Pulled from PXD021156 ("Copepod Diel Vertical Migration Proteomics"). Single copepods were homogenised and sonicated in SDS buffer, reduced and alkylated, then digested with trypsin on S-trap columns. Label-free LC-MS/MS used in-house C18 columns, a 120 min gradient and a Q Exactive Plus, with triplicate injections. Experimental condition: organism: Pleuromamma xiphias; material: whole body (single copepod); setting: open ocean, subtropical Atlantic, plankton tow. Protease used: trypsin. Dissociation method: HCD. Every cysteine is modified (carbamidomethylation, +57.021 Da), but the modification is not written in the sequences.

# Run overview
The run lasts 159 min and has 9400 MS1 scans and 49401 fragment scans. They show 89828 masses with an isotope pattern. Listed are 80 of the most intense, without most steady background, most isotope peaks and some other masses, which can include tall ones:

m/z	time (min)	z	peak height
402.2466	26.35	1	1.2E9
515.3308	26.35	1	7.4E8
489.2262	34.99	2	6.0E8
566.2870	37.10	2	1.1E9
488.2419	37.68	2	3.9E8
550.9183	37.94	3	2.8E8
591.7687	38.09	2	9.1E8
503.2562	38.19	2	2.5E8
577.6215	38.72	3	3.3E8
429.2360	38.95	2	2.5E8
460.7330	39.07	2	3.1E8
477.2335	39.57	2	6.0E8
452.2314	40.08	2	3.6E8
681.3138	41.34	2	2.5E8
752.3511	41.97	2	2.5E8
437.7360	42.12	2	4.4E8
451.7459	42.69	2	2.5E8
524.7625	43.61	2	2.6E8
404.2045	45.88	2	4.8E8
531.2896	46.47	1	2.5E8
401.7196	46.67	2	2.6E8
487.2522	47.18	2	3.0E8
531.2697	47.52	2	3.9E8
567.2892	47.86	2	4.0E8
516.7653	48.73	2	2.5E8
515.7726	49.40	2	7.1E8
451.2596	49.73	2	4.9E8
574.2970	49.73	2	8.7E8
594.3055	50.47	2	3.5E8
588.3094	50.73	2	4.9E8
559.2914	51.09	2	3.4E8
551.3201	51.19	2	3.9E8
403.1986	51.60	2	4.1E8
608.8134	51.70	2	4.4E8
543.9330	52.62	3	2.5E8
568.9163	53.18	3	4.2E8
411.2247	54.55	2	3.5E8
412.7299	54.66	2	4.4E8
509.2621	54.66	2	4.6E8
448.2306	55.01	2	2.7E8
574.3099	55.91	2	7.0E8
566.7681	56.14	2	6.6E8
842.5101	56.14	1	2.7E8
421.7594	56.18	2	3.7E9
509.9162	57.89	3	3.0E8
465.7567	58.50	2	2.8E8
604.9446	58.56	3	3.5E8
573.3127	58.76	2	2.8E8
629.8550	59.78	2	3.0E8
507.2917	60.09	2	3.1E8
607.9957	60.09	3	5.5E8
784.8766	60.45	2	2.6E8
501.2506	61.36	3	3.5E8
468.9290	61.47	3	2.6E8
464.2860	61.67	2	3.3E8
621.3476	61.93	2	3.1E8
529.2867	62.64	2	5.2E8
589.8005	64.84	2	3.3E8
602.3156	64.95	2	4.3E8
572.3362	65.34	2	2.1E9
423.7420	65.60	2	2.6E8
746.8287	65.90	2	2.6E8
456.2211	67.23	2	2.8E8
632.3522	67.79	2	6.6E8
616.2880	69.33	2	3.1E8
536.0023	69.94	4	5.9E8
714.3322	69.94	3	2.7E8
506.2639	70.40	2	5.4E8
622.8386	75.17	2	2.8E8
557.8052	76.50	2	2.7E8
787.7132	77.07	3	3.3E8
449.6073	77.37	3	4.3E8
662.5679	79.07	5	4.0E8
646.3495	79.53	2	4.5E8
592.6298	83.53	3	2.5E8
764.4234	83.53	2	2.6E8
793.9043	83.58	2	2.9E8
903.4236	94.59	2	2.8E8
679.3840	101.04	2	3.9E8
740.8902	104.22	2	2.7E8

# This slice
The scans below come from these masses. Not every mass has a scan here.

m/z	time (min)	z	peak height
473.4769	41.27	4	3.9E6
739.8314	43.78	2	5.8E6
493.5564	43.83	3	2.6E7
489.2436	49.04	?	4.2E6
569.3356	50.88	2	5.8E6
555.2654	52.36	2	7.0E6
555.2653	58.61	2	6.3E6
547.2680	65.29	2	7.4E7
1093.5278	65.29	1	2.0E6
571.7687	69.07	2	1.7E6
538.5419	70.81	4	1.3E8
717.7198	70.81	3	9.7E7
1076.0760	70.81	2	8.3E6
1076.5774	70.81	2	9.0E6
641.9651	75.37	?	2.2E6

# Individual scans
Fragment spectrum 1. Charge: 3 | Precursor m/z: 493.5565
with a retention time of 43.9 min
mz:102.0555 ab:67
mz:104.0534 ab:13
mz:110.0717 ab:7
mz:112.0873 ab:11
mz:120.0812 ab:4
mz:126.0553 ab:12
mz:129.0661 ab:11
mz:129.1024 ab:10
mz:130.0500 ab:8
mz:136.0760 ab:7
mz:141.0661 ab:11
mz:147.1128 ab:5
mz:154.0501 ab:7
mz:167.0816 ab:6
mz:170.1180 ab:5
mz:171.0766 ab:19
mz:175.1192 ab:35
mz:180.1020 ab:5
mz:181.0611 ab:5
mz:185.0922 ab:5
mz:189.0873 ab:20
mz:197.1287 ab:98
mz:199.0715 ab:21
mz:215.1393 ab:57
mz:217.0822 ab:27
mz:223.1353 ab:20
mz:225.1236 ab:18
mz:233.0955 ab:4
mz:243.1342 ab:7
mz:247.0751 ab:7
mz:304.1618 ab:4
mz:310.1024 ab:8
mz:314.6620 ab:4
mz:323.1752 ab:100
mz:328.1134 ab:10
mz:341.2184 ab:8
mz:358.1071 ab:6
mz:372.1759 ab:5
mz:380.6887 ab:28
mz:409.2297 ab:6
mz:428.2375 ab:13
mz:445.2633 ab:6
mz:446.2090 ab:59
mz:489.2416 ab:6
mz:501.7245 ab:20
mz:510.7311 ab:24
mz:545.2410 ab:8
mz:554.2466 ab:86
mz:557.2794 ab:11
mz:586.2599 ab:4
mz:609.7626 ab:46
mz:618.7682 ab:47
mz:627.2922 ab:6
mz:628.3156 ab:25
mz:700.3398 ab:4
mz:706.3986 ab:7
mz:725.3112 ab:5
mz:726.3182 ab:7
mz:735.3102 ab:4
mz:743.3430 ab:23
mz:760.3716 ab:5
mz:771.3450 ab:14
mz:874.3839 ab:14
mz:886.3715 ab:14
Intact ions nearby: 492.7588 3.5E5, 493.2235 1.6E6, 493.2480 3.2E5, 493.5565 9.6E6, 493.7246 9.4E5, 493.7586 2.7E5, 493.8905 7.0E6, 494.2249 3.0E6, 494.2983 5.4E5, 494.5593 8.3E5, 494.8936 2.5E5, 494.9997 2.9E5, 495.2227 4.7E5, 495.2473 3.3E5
Match: ELESEMDAENRR (99%)
Fragment ions: y1 at 175.1192; y3 at 445.2633; y3²⁺ at 223.1353; y5²⁺ at 323.1752; y6 at 760.3716; y6²⁺ at 380.6887; y7²⁺ at 446.2090; y8²⁺ at 510.7311; y9²⁺ at 554.2466; y10²⁺ at 618.7682; b2 at 243.1342; b3 at 372.1759; y3-NH3 at 428.2375; y4-NH3 at 557.2794; y5-NH3 at 628.3156; y5-NH3²⁺ at 314.6620; y6-NH3 at 743.3430; y7-NH3 at 874.3839; y8-H2O²⁺ at 501.7245; y9-H2O²⁺ at 545.2410; y10-H2O²⁺ at 609.7626; b2-H2O at 225.1236; a1 at 102.0555; a2 at 215.1393; internal-ES-CO at 189.0873; internal-ES-H2O at 199.0715; internal-ES at 217.0822; internal-MD at 247.0751; immonium M at 104.0534; immonium R-NH3 at 112.0873

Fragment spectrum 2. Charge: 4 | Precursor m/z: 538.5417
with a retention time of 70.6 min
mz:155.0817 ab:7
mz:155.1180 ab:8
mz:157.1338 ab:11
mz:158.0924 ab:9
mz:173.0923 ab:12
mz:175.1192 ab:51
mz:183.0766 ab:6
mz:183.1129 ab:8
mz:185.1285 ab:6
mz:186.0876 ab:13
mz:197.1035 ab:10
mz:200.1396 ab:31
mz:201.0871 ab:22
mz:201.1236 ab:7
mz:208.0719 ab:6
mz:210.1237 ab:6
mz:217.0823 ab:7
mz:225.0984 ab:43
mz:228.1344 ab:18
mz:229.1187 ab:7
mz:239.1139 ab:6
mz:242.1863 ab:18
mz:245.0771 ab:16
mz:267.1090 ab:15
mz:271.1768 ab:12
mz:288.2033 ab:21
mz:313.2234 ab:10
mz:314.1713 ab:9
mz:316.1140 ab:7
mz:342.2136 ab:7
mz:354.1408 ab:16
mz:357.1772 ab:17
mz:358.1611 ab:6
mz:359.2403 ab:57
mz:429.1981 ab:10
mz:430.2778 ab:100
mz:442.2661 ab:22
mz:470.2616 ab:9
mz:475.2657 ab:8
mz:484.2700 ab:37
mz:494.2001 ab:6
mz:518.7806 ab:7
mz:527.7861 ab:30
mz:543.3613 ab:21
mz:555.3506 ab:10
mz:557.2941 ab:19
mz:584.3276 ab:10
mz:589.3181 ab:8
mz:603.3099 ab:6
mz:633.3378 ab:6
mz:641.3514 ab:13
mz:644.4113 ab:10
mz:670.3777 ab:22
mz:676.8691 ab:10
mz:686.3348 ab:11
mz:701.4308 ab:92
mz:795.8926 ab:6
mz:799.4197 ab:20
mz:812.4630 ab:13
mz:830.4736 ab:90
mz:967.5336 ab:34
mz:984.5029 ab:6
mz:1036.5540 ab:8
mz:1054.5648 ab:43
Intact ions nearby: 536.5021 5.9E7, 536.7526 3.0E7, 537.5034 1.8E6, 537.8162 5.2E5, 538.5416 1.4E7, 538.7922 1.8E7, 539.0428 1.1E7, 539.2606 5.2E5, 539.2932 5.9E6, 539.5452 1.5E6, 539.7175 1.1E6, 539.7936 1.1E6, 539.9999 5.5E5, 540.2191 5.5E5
Match: LKAELEESNIGHEGTLAALR (99%)
Fragment ions: y1 at 175.1192; y2 at 288.2033; y3 at 359.2403; y4 at 430.2778; y5 at 543.3613; y6 at 644.4113; y7 at 701.4308; y8 at 830.4736; y9 at 967.5336; y9²⁺ at 484.2700; b2 at 242.1863; b3 at 313.2234; b4 at 442.2661; b5 at 555.3506; y1-NH3 at 158.0924; y2-NH3 at 271.1768; y3-NH3 at 342.2136; y8-H2O at 812.4630; y9-H2O²⁺ at 475.2657; b15-H2O²⁺ at 795.8926; internal-LA-CO at 157.1338; internal-AE-CO at 173.0923; internal-AE-H2O at 183.0766; internal-LA at 185.1285; internal-KA at 200.1396; internal-AE at 201.0871; internal-ES at 217.0823; internal-NI at 228.1344; internal-HE-CO at 239.1139; internal-HE at 267.1090; internal-AEL at 314.1713

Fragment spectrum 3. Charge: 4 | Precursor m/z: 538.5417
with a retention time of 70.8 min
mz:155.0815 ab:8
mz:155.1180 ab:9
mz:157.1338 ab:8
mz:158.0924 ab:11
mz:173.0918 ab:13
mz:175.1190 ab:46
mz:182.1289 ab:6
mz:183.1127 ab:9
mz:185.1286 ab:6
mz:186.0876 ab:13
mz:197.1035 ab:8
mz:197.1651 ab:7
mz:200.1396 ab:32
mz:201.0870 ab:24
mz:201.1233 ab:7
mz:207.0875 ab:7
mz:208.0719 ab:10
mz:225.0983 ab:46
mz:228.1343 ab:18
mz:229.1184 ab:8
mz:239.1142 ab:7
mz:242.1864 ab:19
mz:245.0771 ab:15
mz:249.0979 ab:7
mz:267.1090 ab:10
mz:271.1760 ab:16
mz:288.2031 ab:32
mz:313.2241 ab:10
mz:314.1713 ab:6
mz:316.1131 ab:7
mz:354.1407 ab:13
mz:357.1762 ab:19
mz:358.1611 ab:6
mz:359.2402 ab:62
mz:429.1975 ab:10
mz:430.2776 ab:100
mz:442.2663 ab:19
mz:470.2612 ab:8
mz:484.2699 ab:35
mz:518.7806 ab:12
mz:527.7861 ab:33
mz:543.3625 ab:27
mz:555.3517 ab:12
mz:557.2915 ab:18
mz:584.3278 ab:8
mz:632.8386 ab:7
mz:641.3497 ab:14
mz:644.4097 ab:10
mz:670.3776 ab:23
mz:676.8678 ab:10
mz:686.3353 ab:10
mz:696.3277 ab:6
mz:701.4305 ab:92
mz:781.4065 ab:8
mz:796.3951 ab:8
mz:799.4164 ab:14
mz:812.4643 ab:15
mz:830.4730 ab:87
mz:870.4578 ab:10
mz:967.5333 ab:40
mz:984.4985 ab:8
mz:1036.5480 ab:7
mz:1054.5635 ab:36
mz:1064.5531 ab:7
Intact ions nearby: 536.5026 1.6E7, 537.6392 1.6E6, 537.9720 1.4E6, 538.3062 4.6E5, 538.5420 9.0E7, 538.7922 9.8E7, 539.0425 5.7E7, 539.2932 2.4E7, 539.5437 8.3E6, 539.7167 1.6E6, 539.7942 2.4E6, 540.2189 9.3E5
Same precursor as scan 2 and at about the same time. Recurring here: that scan's y3, y4, y5, y6, y7, y8, y9 and y9²⁺.
Match: LKAELEESNIGHEGTLAALR (99%)
Fragment ions: y1 at 175.1190; y2 at 288.2031; y3 at 359.2402; y4 at 430.2776; y5 at 543.3625; y6 at 644.4097; y7 at 701.4305; y8 at 830.4730; y9 at 967.5333; y9²⁺ at 484.2699; b2 at 242.1864; b3 at 313.2241; b4 at 442.2663; b5 at 555.3517; y1-NH3 at 158.0924; y2-NH3 at 271.1760; y8-H2O at 812.4643; internal-LA-CO at 157.1338; internal-AE-CO at 173.0918; internal-LA at 185.1286; internal-KA at 200.1396; internal-AE at 201.0870; internal-NI at 228.1343; internal-HE-CO at 239.1142; internal-HE-H2O at 249.0979; internal-HE at 267.1090; internal-AEL at 314.1713

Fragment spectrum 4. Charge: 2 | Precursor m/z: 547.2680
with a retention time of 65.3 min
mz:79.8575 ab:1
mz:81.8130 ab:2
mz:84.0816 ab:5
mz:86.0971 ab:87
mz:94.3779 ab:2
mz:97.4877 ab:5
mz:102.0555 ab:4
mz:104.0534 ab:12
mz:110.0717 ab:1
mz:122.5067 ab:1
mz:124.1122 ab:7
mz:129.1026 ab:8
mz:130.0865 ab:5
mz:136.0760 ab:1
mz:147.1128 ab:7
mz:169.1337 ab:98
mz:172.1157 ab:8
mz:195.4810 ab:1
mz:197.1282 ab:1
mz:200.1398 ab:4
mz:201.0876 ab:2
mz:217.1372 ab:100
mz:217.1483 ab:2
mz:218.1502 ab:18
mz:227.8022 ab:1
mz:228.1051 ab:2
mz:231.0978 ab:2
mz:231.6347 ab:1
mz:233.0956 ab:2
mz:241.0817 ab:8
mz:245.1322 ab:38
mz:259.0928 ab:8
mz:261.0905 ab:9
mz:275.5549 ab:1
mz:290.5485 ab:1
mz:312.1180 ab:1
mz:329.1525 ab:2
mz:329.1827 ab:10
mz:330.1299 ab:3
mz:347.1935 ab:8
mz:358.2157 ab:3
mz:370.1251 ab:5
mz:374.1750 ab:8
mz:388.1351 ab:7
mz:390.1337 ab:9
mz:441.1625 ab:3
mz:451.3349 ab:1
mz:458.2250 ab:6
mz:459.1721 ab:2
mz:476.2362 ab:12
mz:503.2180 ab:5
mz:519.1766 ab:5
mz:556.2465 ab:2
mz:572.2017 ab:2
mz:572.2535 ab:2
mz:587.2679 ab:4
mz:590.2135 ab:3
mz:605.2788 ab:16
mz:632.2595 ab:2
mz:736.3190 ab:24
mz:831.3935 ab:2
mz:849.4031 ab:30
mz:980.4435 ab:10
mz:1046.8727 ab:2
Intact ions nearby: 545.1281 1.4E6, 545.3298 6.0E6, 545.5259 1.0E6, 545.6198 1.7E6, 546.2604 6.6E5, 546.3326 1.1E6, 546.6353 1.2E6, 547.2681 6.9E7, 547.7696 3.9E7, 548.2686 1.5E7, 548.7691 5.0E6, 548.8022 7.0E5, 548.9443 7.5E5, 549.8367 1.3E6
Match: IMLMEEEAK (99%)
Fragment ions: y1 at 147.1128; y2 at 218.1502; y3 at 347.1935; y4 at 476.2362; y5 at 605.2788; y6 at 736.3190; y7 at 849.4031; y8 at 980.4435; b2 at 245.1322; b3 at 358.2157; y1-H2O at 129.1026; y1-NH3 at 130.0865; y2-H2O at 200.1398; y3-H2O at 329.1827; y4-H2O at 458.2250; y5-H2O at 587.2679; y7-H2O at 831.3935; a2 at 217.1372; internal-EA at 201.0876; internal-EE-CO at 231.0978; internal-ME-CO at 233.0956; internal-EE-H2O at 241.0817; internal-EE at 259.0928; internal-ME at 261.0905; internal-EEA-H2O at 312.1180; internal-EEA at 330.1299; internal-EEE-H2O at 370.1251; internal-LME at 374.1750; internal-EEE at 388.1351; internal-MEE at 390.1337; internal-EEEA at 459.1721; internal-LMEE at 503.2180; internal-MEEE at 519.1766; immonium K-NH3 at 84.0816; immonium L/I at 86.0971; immonium E at 102.0555; immonium M at 104.0534

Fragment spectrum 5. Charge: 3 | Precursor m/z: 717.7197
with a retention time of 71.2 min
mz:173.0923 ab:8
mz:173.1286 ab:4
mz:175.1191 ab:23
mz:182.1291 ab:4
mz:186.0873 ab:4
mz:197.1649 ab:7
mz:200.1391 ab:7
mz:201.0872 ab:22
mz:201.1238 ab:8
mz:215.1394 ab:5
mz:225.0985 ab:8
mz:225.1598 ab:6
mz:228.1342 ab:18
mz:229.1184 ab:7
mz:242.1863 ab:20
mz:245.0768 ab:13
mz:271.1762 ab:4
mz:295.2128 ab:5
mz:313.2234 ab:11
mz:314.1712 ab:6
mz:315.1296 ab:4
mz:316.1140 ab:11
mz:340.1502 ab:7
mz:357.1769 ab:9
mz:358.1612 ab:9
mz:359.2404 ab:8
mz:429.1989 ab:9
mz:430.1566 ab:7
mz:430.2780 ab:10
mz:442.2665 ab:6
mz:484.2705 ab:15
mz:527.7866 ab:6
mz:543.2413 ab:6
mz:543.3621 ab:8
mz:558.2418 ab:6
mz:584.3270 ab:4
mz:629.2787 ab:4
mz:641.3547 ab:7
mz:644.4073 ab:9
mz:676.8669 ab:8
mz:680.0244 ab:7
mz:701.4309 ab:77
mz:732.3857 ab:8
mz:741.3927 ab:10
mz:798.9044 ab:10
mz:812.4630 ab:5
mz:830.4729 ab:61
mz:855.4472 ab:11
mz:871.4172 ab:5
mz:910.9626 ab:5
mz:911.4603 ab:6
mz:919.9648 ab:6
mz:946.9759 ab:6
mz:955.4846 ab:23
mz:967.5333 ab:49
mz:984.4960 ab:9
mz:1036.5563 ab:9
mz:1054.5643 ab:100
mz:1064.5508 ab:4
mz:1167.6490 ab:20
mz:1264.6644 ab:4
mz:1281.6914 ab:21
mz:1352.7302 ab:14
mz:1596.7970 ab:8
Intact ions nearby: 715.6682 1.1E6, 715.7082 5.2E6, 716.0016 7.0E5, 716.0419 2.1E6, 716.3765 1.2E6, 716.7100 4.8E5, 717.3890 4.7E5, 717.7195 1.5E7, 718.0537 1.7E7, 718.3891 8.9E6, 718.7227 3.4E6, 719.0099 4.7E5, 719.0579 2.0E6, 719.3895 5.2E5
Same neutral mass as scan 2, in a different charge state. Recurring here: scan 2's y3, y4, y5, y6, y7, y8, y9 and y9²⁺.
Match: LKAELEESNIGHEGTLAALR (98%)
Fragment ions: y1 at 175.1191; y3 at 359.2404; y4 at 430.2780; y5 at 543.3621; y6 at 644.4073; y7 at 701.4309; y8 at 830.4729; y9 at 967.5333; y9²⁺ at 484.2705; y15 at 1596.7970; y15²⁺ at 798.9044; y16²⁺ at 855.4472; y17²⁺ at 919.9648; y18²⁺ at 955.4846; y19³⁺ at 680.0244; b2 at 242.1863; b3 at 313.2234; b4 at 442.2665; y2-NH3 at 271.1762; y8-H2O at 812.4630; y17-H2O²⁺ at 910.9626; y17-NH3²⁺ at 911.4603; y18-NH3²⁺ at 946.9759; b2-NH3 at 225.1598; b3-H2O at 295.2128; internal-AE-CO at 173.0923; internal-KA at 200.1391; internal-AE at 201.0872; internal-TL at 215.1394; internal-NI at 228.1342; internal-AEL at 314.1712

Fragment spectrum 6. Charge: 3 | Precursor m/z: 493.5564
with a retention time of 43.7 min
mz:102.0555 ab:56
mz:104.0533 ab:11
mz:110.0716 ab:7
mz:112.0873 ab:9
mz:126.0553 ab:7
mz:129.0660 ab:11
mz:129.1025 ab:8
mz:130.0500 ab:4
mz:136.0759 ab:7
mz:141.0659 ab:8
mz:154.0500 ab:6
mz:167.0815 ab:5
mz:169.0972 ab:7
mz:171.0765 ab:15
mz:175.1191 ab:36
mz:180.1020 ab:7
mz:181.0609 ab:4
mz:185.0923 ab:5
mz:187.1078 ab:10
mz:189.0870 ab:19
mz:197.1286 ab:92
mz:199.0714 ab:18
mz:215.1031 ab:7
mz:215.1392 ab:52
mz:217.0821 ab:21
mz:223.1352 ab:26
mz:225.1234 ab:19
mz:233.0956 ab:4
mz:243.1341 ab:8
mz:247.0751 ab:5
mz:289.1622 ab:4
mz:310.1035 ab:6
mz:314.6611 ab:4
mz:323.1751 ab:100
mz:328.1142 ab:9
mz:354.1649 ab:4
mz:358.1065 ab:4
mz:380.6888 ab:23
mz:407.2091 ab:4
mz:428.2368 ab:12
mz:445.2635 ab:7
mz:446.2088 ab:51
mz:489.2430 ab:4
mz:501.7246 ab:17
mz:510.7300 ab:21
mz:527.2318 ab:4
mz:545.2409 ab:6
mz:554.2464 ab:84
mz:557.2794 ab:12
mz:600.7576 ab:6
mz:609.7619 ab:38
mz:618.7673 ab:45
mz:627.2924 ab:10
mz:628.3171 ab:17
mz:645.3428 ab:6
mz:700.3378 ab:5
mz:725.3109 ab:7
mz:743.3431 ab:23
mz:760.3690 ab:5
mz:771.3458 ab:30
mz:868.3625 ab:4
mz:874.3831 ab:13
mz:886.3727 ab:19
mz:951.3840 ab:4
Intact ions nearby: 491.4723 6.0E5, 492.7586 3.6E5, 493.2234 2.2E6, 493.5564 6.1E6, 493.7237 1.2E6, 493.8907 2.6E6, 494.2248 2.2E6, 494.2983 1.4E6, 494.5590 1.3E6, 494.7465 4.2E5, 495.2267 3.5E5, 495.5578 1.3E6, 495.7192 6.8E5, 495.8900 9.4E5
Same precursor as scan 1 and at about the same time. Recurring here: that scan's y3²⁺, y5²⁺, y6, y6²⁺, y7²⁺, y8²⁺, y9²⁺ and y10²⁺.
Match: ELESEMDAENRR (99%)
Fragment ions: y1 at 175.1191; y3 at 445.2635; y3²⁺ at 223.1352; y5 at 645.3428; y5²⁺ at 323.1751; y6 at 760.3690; y6²⁺ at 380.6888; y7²⁺ at 446.2088; y8²⁺ at 510.7300; y9²⁺ at 554.2464; y10²⁺ at 618.7673; b2 at 243.1341; y3-NH3 at 428.2368; y4-NH3 at 557.2794; y5-NH3 at 628.3171; y5-NH3²⁺ at 314.6611; y6-NH3 at 743.3431; y7-NH3 at 874.3831; y8-H2O²⁺ at 501.7246; y9-H2O²⁺ at 545.2409; y10-H2O²⁺ at 609.7619; b2-H2O at 225.1234; b3-H2O at 354.1649; a1 at 102.0555; a2 at 215.1392; internal-ES-CO at 189.0870; internal-ES-H2O at 199.0714; internal-ES at 217.0821; internal-MD at 247.0751; immonium M at 104.0533; immonium R-NH3 at 112.0873

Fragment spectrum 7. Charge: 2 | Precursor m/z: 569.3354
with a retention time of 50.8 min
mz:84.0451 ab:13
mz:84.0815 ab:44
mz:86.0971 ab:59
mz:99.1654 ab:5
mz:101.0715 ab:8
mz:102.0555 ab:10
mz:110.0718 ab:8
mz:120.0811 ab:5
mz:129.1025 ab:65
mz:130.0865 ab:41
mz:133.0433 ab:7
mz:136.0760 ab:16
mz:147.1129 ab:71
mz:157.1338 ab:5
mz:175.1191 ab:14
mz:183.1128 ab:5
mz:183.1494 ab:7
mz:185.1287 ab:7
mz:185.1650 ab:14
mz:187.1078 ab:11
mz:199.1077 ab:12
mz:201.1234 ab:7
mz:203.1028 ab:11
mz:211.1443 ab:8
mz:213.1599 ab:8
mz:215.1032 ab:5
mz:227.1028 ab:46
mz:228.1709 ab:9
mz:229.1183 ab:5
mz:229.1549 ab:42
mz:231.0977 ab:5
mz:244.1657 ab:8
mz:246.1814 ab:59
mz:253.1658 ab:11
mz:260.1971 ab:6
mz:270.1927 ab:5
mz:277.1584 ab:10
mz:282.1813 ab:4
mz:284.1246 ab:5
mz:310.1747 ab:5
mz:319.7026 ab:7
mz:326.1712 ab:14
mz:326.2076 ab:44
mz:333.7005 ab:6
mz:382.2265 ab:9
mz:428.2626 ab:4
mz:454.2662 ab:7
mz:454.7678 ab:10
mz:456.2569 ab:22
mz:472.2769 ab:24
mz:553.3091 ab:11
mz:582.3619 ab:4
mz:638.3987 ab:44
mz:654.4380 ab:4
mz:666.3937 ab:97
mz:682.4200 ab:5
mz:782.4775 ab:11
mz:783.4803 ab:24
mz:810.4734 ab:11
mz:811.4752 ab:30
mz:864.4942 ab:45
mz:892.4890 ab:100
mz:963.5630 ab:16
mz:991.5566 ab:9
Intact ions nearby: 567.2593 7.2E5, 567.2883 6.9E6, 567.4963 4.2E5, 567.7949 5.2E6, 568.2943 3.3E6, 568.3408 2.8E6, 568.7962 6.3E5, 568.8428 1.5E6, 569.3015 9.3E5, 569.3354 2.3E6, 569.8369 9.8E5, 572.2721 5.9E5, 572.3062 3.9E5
Match: not identified

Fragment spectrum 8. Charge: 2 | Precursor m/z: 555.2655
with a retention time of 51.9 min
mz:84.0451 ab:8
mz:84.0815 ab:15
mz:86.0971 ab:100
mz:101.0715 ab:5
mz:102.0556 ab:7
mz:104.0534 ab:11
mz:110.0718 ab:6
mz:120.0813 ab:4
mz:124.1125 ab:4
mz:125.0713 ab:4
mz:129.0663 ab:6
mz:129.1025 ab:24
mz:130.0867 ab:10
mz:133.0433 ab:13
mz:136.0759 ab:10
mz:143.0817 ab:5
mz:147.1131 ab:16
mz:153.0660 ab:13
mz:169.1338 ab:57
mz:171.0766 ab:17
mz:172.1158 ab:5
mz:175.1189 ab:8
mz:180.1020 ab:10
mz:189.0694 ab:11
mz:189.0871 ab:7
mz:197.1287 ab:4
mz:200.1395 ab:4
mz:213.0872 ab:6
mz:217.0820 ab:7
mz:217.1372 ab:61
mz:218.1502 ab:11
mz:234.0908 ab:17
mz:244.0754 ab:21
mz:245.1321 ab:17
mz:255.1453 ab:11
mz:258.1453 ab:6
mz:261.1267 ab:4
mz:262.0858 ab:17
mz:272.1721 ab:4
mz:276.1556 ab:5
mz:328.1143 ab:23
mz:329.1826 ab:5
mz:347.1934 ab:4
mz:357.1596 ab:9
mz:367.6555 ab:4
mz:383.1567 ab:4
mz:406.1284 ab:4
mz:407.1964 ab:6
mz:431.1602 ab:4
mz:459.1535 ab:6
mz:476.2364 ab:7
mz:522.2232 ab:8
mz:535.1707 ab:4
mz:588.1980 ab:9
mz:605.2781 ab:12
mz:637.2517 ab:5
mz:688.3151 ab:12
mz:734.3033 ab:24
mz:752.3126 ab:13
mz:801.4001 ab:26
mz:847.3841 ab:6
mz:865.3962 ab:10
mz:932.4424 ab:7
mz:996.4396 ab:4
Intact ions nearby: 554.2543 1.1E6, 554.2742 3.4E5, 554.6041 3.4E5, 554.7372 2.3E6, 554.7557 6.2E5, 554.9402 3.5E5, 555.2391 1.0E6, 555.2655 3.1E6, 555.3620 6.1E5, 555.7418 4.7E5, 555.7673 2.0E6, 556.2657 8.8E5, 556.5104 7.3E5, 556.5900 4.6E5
Relative to scan 4, this peptide measures about 15.99 Da heavier. Recurring here: that scan's b2, y1, y2, y3, y4 and y5. Moved by the same mass: scan 4's y6 to 752.3126, y7 to 865.3962, y8 to 996.4396.
Match: IMLM(+15.99)EEEAK (99%)
Fragment ions: y1 at 147.1131; y2 at 218.1502; y3 at 347.1934; y4 at 476.2364; y5 at 605.2781; y6 at 752.3126; y7 at 865.3962; y8 at 996.4396; b2 at 245.1321; y1-H2O at 129.1025; y1-NH3 at 130.0867; y2-H2O at 200.1395; y3-H2O at 329.1826; y6-CH4SO at 688.3151; y6-H2O at 734.3033; y6-H2O²⁺ at 367.6555; y7-CH4SO at 801.4001; y7-H2O at 847.3841; y8-CH4SO at 932.4424; a2 at 217.1372; internal-LM(+15.99) at 261.1267; internal-M(+15.99)EE at 406.1284; internal-M(+15.99)EEE at 535.1707; immonium E-H2O at 84.0451; immonium K-NH3 at 84.0815; immonium L/I at 86.0971; immonium E at 102.0556; immonium M at 104.0534

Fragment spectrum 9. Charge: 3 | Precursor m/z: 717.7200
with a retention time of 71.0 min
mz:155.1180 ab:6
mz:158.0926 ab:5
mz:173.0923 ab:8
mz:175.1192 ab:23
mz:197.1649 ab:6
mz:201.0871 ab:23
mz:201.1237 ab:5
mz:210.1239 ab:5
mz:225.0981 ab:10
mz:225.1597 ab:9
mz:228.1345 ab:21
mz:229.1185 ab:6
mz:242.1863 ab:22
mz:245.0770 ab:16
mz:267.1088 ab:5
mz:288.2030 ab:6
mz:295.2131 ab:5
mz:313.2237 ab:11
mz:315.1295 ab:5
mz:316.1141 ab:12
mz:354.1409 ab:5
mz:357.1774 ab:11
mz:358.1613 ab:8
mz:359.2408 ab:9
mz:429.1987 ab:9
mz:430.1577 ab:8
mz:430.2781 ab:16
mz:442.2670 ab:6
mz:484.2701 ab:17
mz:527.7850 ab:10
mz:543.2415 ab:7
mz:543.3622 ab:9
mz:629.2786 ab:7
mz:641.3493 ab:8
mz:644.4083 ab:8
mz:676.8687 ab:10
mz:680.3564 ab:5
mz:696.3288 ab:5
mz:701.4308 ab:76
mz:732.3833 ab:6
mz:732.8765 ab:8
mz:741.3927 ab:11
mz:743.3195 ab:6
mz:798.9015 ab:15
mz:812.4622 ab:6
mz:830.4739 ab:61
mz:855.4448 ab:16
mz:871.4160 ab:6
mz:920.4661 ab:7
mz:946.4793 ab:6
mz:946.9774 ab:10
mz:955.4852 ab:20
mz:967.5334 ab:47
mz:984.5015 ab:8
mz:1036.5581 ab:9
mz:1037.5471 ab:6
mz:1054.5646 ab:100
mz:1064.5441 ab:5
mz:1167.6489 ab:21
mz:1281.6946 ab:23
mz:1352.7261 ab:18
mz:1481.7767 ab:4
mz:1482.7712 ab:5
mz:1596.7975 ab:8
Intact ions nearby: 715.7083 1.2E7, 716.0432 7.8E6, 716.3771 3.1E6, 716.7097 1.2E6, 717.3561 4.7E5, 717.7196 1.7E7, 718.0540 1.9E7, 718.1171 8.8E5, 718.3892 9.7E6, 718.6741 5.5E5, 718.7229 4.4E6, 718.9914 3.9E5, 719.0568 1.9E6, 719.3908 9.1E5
Same neutral mass as scan 2, at another charge and at about the same time. Shared peaks include scan 2's y3, y4, y5, y6, y7, y8, y9 and y9²⁺.
Match: LKAELEESNIGHEGTLAALR (98%)
Fragment ions: y1 at 175.1192; y2 at 288.2030; y3 at 359.2408; y4 at 430.2781; y5 at 543.3622; y6 at 644.4083; y7 at 701.4308; y8 at 830.4739; y9 at 967.5334; y9²⁺ at 484.2701; y15 at 1596.7975; y15²⁺ at 798.9015; y16²⁺ at 855.4448; y18²⁺ at 955.4852; b2 at 242.1863; b3 at 313.2237; b4 at 442.2670; y1-NH3 at 158.0926; y8-H2O at 812.4622; y18-H2O²⁺ at 946.4793; y18-NH3²⁺ at 946.9774; b2-NH3 at 225.1597; b3-H2O at 295.2131; internal-AE-CO at 173.0923; internal-AE at 201.0871; internal-NI at 228.1345; internal-HE at 267.1088

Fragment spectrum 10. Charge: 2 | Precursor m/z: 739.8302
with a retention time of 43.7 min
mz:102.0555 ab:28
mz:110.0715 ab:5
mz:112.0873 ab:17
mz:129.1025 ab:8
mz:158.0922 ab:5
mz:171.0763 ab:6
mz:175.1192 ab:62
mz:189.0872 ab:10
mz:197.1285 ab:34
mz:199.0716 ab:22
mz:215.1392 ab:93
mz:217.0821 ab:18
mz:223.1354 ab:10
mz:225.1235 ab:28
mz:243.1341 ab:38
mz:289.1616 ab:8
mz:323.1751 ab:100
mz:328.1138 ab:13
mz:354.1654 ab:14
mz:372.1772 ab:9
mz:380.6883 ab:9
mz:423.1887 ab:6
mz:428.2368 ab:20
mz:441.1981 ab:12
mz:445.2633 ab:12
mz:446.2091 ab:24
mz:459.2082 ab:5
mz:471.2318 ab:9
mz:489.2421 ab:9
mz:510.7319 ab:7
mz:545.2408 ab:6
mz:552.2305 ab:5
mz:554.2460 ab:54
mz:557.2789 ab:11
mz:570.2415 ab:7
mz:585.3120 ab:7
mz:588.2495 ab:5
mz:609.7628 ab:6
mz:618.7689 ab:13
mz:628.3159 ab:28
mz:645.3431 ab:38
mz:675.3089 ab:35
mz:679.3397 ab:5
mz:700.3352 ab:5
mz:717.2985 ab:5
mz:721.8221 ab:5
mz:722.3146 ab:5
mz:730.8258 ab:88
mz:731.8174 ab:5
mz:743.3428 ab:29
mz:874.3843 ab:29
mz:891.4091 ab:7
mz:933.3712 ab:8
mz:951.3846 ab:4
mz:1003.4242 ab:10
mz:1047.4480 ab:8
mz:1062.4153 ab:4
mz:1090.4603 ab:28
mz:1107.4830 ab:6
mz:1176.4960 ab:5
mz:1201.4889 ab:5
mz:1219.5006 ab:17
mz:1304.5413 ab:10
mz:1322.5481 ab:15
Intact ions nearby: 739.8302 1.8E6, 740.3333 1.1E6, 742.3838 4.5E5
The same neutral mass as scan 6, in a different charge state and at about the same time. Recurring here: scan 6's y1, y3, y5, y6²⁺, y7²⁺, y8²⁺, y9²⁺ and y10²⁺.
Match: ELESEMDAENRR (99%)
Fragment ions: y1 at 175.1192; y3 at 445.2633; y5 at 645.3431; y6²⁺ at 380.6883; y7 at 891.4091; y7²⁺ at 446.2091; y8²⁺ at 510.7319; y9 at 1107.4830; y9²⁺ at 554.2460; y10²⁺ at 618.7689; y11²⁺ at 675.3089; b2 at 243.1341; b3 at 372.1772; b4 at 459.2082; b5 at 588.2495; b11 at 1304.5413; y1-NH3 at 158.0922; y3-NH3 at 428.2368; y4-NH3 at 557.2789; y5-NH3 at 628.3159; y6-NH3 at 743.3428; y7-NH3 at 874.3843; y8-NH3 at 1003.4242; y9-NH3 at 1090.4603; y9-H2O²⁺ at 545.2408; y10-NH3 at 1219.5006; y10-H2O²⁺ at 609.7628; b2-H2O at 225.1235; b3-H2O at 354.1654; b4-H2O at 441.1981; b5-H2O at 570.2415; a1 at 102.0555; a2 at 215.1392; precursor-H2O²⁺ at 730.8258; internal-ES-CO at 189.0872; internal-ES-H2O at 199.0716; internal-ES at 217.0821; internal-AENR at 471.2318; immonium R-NH3 at 112.0873

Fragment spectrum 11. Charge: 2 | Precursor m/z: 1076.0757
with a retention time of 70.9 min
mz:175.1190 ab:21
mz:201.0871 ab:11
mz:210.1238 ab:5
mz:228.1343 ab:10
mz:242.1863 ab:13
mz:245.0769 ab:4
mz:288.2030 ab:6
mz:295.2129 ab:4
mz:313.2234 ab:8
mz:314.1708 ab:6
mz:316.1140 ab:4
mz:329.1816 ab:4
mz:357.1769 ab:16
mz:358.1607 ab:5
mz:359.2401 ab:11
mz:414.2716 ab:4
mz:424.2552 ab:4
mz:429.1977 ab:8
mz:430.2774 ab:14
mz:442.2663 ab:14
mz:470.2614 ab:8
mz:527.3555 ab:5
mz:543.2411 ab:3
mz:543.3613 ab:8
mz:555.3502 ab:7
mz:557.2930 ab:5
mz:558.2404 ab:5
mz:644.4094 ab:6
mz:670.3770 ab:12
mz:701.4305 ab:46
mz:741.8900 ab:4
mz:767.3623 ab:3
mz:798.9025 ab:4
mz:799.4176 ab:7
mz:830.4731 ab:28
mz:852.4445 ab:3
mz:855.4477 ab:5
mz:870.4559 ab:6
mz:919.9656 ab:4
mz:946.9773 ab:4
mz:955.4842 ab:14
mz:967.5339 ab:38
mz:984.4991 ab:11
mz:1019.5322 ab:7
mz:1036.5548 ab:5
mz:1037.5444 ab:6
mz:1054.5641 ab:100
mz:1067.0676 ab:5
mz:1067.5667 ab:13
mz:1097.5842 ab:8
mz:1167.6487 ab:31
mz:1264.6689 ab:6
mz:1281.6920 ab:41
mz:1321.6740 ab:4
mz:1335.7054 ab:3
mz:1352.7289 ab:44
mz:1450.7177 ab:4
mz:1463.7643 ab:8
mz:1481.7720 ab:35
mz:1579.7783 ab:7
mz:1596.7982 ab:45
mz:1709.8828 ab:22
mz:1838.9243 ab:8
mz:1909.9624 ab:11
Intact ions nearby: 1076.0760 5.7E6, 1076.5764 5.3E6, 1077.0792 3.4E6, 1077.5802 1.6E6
Same neutral mass as scan 5, in a different charge state and at about the same time. The peaks in common include that scan's y7, y8, y9, y15, y15²⁺, y16²⁺, y17²⁺ and y18²⁺.
Match: LKAELEESNIGHEGTLAALR (98%)
Fragment ions: y1 at 175.1190; y2 at 288.2030; y3 at 359.2401; y4 at 430.2774; y5 at 543.3613; y6 at 644.4094; y7 at 701.4305; y8 at 830.4731; y9 at 967.5339; y15 at 1596.7982; y15²⁺ at 798.9025; y16 at 1709.8828; y16²⁺ at 855.4477; y17 at 1838.9243; y17²⁺ at 919.9656; y18 at 1909.9624; y18²⁺ at 955.4842; y19²⁺ at 1019.5322; b2 at 242.1863; b3 at 313.2234; b4 at 442.2663; b5 at 555.3502; b12 at 1321.6740; b13 at 1450.7177; y15-NH3 at 1579.7783; y18-NH3²⁺ at 946.9773; b3-H2O at 295.2129; b4-H2O at 424.2552; a4 at 414.2716; a5 at 527.3555; precursor-H2O²⁺ at 1067.0676; precursor-NH3²⁺ at 1067.5667; internal-AE at 201.0871; internal-NI at 228.1343; internal-AEL at 314.1708; internal-KAE at 329.1816

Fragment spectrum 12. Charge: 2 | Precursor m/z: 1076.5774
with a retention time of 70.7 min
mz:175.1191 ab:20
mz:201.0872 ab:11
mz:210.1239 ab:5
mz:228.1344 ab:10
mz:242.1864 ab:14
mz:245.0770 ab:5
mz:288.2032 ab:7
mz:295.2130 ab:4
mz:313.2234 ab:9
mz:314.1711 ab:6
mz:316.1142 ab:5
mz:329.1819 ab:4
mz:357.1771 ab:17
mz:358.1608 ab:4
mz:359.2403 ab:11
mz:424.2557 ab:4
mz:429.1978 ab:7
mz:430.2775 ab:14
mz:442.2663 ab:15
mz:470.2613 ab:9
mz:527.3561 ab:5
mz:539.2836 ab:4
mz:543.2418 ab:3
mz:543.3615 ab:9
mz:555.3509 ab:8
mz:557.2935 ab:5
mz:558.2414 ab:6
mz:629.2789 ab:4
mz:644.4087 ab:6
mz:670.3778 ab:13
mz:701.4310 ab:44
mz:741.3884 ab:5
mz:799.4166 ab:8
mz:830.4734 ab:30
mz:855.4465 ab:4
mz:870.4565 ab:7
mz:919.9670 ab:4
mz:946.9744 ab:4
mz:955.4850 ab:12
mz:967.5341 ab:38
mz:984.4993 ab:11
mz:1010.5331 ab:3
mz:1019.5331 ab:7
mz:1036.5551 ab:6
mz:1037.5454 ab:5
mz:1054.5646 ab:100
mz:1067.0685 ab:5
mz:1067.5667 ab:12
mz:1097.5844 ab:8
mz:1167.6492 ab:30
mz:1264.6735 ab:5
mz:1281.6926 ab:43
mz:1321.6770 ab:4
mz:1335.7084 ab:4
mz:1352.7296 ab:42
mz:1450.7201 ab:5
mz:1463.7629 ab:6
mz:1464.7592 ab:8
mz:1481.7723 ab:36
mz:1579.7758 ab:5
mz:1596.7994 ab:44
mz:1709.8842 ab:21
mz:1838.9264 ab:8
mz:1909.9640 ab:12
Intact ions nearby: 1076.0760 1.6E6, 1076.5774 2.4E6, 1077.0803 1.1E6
Match: LKAELEESNIGHEGTLAALR via the M+1 peak (98%)
Fragment ions: y1 at 175.1191; y2 at 288.2032; y3 at 359.2403; y4 at 430.2775; y5 at 543.3615; y6 at 644.4087; y7 at 701.4310; y8 at 830.4734; y9 at 967.5341; y15 at 1596.7994; y16 at 1709.8842; y16²⁺ at 855.4465; y17 at 1838.9264; y17²⁺ at 919.9670; y18 at 1909.9640; y18²⁺ at 955.4850; y19²⁺ at 1019.5331; b2 at 242.1864; b3 at 313.2234; b4 at 442.2663; b5 at 555.3509; b12 at 1321.6770; b13 at 1450.7201; y15-NH3 at 1579.7758; y18-NH3²⁺ at 946.9744; y19-H2O²⁺ at 1010.5331; b3-H2O at 295.2130; b4-H2O at 424.2557; a5 at 527.3561; precursor-H2O²⁺ at 1067.0685; precursor-NH3²⁺ at 1067.5667; internal-AE at 201.0872; internal-NI at 228.1344; internal-AEL at 314.1711; internal-KAE at 329.1819

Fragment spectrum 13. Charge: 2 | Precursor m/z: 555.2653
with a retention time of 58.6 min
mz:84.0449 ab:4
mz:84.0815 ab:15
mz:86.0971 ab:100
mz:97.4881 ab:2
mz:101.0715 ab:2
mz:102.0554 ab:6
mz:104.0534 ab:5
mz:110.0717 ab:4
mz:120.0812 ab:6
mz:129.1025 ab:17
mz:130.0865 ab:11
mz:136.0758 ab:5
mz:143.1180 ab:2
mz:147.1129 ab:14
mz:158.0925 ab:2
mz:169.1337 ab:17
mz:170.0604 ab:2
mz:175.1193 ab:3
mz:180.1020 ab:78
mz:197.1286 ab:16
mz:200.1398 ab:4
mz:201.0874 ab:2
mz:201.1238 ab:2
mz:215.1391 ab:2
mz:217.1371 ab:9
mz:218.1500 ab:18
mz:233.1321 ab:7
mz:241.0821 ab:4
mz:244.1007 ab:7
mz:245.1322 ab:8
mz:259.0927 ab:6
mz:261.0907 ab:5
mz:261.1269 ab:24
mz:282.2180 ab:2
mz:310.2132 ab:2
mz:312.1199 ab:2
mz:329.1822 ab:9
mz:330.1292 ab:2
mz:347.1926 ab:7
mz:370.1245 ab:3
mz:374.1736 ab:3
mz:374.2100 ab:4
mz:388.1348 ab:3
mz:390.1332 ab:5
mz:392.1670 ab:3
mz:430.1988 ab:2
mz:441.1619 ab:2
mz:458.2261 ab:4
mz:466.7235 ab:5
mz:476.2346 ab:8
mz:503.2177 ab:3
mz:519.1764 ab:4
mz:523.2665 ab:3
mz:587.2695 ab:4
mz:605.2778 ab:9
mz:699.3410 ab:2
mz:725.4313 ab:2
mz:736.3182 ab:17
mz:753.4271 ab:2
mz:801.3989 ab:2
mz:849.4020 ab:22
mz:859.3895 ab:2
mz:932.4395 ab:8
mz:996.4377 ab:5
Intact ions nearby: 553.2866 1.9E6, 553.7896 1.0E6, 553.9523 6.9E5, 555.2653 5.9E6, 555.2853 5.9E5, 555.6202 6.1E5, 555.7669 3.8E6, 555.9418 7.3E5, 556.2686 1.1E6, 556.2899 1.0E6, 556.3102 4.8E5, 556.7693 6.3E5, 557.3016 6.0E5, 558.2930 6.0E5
The same precursor as scan 8, but 7 min later. A modification may sit on another residue here, which would move the fragments between the two sites. Recurring here: that scan's y1, y2, y3, y4, y5 and y8.
Match: IM(+15.99)LMEEEAK (99%)
Fragment ions: y1 at 147.1129; y2 at 218.1500; y3 at 347.1926; y4 at 476.2346; y5 at 605.2778; y6 at 736.3182; y7 at 849.4020; y8 at 996.4377; b2 at 261.1269; b3 at 374.2100; y1-H2O at 129.1025; y1-NH3 at 130.0865; y2-H2O at 200.1398; y2-NH3 at 201.1238; y3-H2O at 329.1822; y4-H2O at 458.2261; y5-H2O at 587.2695; y8-CH4SO at 932.4395; b2-CH4SO at 197.1286; b3-CH4SO at 310.2132; b6-CH4SO at 699.3410; a2 at 233.1321; precursor-CH4SO²⁺ at 523.2665; internal-EA at 201.0874; internal-LM-CO at 217.1371; internal-EE-H2O at 241.0821; internal-LM at 245.1322; internal-EE at 259.0927; internal-ME at 261.0907; internal-EEA-H2O at 312.1199; internal-EEA at 330.1292; internal-EEE-H2O at 370.1245; internal-LME at 374.1736; internal-EEE at 388.1348; internal-MEE at 390.1332; internal-M(+15.99)LM at 392.1670; internal-LMEE at 503.2177; internal-MEEE at 519.1764; immonium E-H2O at 84.0449; immonium K-NH3 at 84.0815; immonium L/I at 86.0971; immonium E at 102.0554; immonium M at 104.0534

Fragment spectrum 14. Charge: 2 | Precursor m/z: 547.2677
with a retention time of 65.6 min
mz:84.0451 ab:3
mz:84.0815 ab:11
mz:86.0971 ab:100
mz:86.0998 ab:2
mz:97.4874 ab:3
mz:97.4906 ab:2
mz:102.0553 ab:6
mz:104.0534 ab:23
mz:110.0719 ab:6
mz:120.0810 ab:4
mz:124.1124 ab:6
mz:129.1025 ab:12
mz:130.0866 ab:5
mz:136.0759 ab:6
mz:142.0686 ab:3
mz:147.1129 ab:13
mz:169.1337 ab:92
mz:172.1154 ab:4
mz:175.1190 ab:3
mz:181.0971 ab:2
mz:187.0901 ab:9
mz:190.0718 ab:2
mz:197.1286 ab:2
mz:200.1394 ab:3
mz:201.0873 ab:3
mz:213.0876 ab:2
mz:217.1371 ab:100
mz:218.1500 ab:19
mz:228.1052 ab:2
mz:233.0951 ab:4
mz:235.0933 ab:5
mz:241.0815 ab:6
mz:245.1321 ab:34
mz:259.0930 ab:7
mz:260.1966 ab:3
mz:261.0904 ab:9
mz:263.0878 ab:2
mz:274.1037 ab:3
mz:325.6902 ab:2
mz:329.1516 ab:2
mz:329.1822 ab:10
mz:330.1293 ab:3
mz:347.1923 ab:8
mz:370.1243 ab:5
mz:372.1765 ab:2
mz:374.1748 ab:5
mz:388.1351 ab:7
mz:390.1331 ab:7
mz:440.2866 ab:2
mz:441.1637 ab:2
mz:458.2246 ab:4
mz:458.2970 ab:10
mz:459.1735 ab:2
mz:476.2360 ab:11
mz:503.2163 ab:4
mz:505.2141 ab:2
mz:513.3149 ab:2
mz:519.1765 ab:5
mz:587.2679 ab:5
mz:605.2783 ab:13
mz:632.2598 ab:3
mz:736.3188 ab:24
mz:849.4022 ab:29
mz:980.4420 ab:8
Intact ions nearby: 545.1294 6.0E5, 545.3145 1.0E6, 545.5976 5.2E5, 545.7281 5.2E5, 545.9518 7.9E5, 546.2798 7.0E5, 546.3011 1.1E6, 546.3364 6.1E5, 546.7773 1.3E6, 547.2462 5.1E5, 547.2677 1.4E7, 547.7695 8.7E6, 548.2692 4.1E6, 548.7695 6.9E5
Same precursor as scan 4 and at about the same time. The peaks in common include that scan's y1, y2, y3, y4, y5, y6, y7 and y8.
Match: IMLMEEEAK (99%)
Fragment ions: y1 at 147.1129; y2 at 218.1500; y3 at 347.1923; y4 at 476.2360; y5 at 605.2783; y6 at 736.3188; y7 at 849.4022; y8 at 980.4420; b2 at 245.1321; y1-H2O at 129.1025; y1-NH3 at 130.0866; y2-H2O at 200.1394; y3-H2O at 329.1822; y4-H2O at 458.2246; y5-H2O at 587.2679; a2 at 217.1371; internal-EA at 201.0873; internal-ME-CO at 233.0951; internal-EE-H2O at 241.0815; internal-EE at 259.0930; internal-ME at 261.0904; internal-EEA at 330.1293; internal-EEE-H2O at 370.1243; internal-LME at 374.1748; internal-EEE at 388.1351; internal-MEE at 390.1331; internal-EEEA at 459.1735; internal-LMEE at 503.2163; internal-MLME at 505.2141; internal-MEEE at 519.1765; immonium E-H2O at 84.0451; immonium K-NH3 at 84.0815; immonium L/I at 86.0971; immonium E at 102.0553; immonium M at 104.0534

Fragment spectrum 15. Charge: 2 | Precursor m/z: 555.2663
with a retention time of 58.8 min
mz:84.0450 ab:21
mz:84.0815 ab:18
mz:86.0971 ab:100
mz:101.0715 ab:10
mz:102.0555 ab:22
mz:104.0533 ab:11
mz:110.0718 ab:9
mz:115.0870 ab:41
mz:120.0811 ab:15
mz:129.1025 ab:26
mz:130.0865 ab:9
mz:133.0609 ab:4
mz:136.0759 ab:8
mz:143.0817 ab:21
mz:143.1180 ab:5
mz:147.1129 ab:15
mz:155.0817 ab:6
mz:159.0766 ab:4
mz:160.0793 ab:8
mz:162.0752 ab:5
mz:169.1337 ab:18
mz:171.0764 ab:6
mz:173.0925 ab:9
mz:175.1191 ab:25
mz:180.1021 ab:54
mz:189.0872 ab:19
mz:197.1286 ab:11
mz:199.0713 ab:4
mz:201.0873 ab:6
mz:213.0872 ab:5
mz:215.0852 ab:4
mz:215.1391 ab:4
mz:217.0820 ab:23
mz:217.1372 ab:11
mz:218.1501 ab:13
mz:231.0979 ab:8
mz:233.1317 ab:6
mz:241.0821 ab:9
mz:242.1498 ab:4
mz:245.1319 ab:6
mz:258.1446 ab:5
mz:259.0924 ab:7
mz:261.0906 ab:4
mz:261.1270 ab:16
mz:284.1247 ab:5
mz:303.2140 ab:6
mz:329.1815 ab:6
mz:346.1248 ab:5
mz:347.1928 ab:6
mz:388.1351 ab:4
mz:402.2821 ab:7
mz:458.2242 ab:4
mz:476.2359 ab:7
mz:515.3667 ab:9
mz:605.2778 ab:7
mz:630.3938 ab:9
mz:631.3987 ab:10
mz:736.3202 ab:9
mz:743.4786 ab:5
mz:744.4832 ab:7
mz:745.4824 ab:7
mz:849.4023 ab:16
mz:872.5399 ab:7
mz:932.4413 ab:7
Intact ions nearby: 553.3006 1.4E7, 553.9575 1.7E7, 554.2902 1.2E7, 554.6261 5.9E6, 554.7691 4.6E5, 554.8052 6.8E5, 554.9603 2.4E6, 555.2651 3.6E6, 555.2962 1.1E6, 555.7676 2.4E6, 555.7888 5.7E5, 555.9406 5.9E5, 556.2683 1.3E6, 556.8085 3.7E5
Same precursor as scan 8, but 7 min later. A modification may sit on another residue here, which would move the fragments between the two sites. The peaks in common include scan 8's y1, y2, y3, y4 and y5.
Match: IM(+15.99)LMEEEAK (99%)
Fragment ions: y1 at 147.1129; y2 at 218.1501; y3 at 347.1928; y4 at 476.2359; y5 at 605.2778; y6 at 736.3202; y7 at 849.4023; b2 at 261.1270; y1-H2O at 129.1025; y1-NH3 at 130.0865; y3-H2O at 329.1815; y4-H2O at 458.2242; y8-CH4SO at 932.4413; b2-CH4SO at 197.1286; a2 at 233.1317; internal-EEE at 388.1351; immonium E-H2O at 84.0450; immonium K-NH3 at 84.0815; immonium L/I at 86.0971; immonium E at 102.0555; immonium M at 104.0533

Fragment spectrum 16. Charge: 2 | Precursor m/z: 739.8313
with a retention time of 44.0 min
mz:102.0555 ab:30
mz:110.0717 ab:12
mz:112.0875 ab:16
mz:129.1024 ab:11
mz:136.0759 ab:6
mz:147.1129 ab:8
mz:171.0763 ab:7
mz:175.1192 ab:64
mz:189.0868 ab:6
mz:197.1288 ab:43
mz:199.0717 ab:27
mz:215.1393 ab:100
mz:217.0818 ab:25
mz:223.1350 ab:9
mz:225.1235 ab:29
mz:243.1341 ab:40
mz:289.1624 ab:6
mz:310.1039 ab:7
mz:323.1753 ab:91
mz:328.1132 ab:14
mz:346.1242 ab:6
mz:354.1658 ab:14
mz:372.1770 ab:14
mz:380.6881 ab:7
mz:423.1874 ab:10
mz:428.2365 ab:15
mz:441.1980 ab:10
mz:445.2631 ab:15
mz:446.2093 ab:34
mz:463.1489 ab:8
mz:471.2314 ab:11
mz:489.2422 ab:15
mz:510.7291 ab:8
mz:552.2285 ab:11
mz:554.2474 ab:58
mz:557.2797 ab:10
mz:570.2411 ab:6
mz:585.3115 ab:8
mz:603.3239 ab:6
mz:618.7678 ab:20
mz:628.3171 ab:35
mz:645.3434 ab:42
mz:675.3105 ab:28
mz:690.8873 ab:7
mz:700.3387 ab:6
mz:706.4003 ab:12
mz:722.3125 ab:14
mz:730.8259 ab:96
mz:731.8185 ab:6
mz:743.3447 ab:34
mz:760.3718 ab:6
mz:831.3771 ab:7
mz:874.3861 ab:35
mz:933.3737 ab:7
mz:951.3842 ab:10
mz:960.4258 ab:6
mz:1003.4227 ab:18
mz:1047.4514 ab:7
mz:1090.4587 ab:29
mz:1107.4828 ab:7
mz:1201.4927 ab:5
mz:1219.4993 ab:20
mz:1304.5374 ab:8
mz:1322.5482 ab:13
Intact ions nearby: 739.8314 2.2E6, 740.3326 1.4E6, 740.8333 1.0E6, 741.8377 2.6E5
Same neutral mass as scan 1, in a different charge state and at about the same time. Recurring here: scan 1's y1, y3, y6, y6²⁺, y7²⁺, y8²⁺, y9²⁺ and y10²⁺.
Match: ELESEMDAENRR (99%)
Fragment ions: y1 at 175.1192; y3 at 445.2631; y5 at 645.3434; y6 at 760.3718; y6²⁺ at 380.6881; y7²⁺ at 446.2093; y8²⁺ at 510.7291; y9 at 1107.4828; y9²⁺ at 554.2474; y10²⁺ at 618.7678; y11²⁺ at 675.3105; b2 at 243.1341; b3 at 372.1770; b11 at 1304.5374; y3-NH3 at 428.2365; y4-NH3 at 557.2797; y5-NH3 at 628.3171; y6-NH3 at 743.3447; y7-NH3 at 874.3861; y8-NH3 at 1003.4227; y9-NH3 at 1090.4587; y10-NH3 at 1219.4993; b2-H2O at 225.1235; b3-H2O at 354.1658; b4-H2O at 441.1980; b5-H2O at 570.2411; a1 at 102.0555; a2 at 215.1393; precursor-H2O²⁺ at 730.8259; internal-ES-CO at 189.0868; internal-ES-H2O at 199.0717; internal-ES at 217.0818; internal-ESE-H2O at 328.1132; internal-ESE at 346.1242; internal-SEMD at 463.1489; internal-AENR at 471.2314; immonium R-NH3 at 112.0875

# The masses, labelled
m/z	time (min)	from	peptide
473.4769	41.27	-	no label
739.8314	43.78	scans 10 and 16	ELESEMDAENRR
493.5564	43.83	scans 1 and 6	ELESEMDAENRR
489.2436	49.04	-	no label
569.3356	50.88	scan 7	no label
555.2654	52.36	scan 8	IMLM(+15.99)EEEAK
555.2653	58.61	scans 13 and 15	IM(+15.99)LMEEEAK
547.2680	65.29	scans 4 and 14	IMLMEEEAK
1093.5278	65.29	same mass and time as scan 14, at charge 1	IMLMEEEAK
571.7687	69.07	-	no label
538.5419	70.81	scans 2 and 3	LKAELEESNIGHEGTLAALR
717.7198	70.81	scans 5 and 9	LKAELEESNIGHEGTLAALR
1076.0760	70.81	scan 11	LKAELEESNIGHEGTLAALR
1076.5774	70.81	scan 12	LKAELEESNIGHEGTLAALR via the M+1 peak
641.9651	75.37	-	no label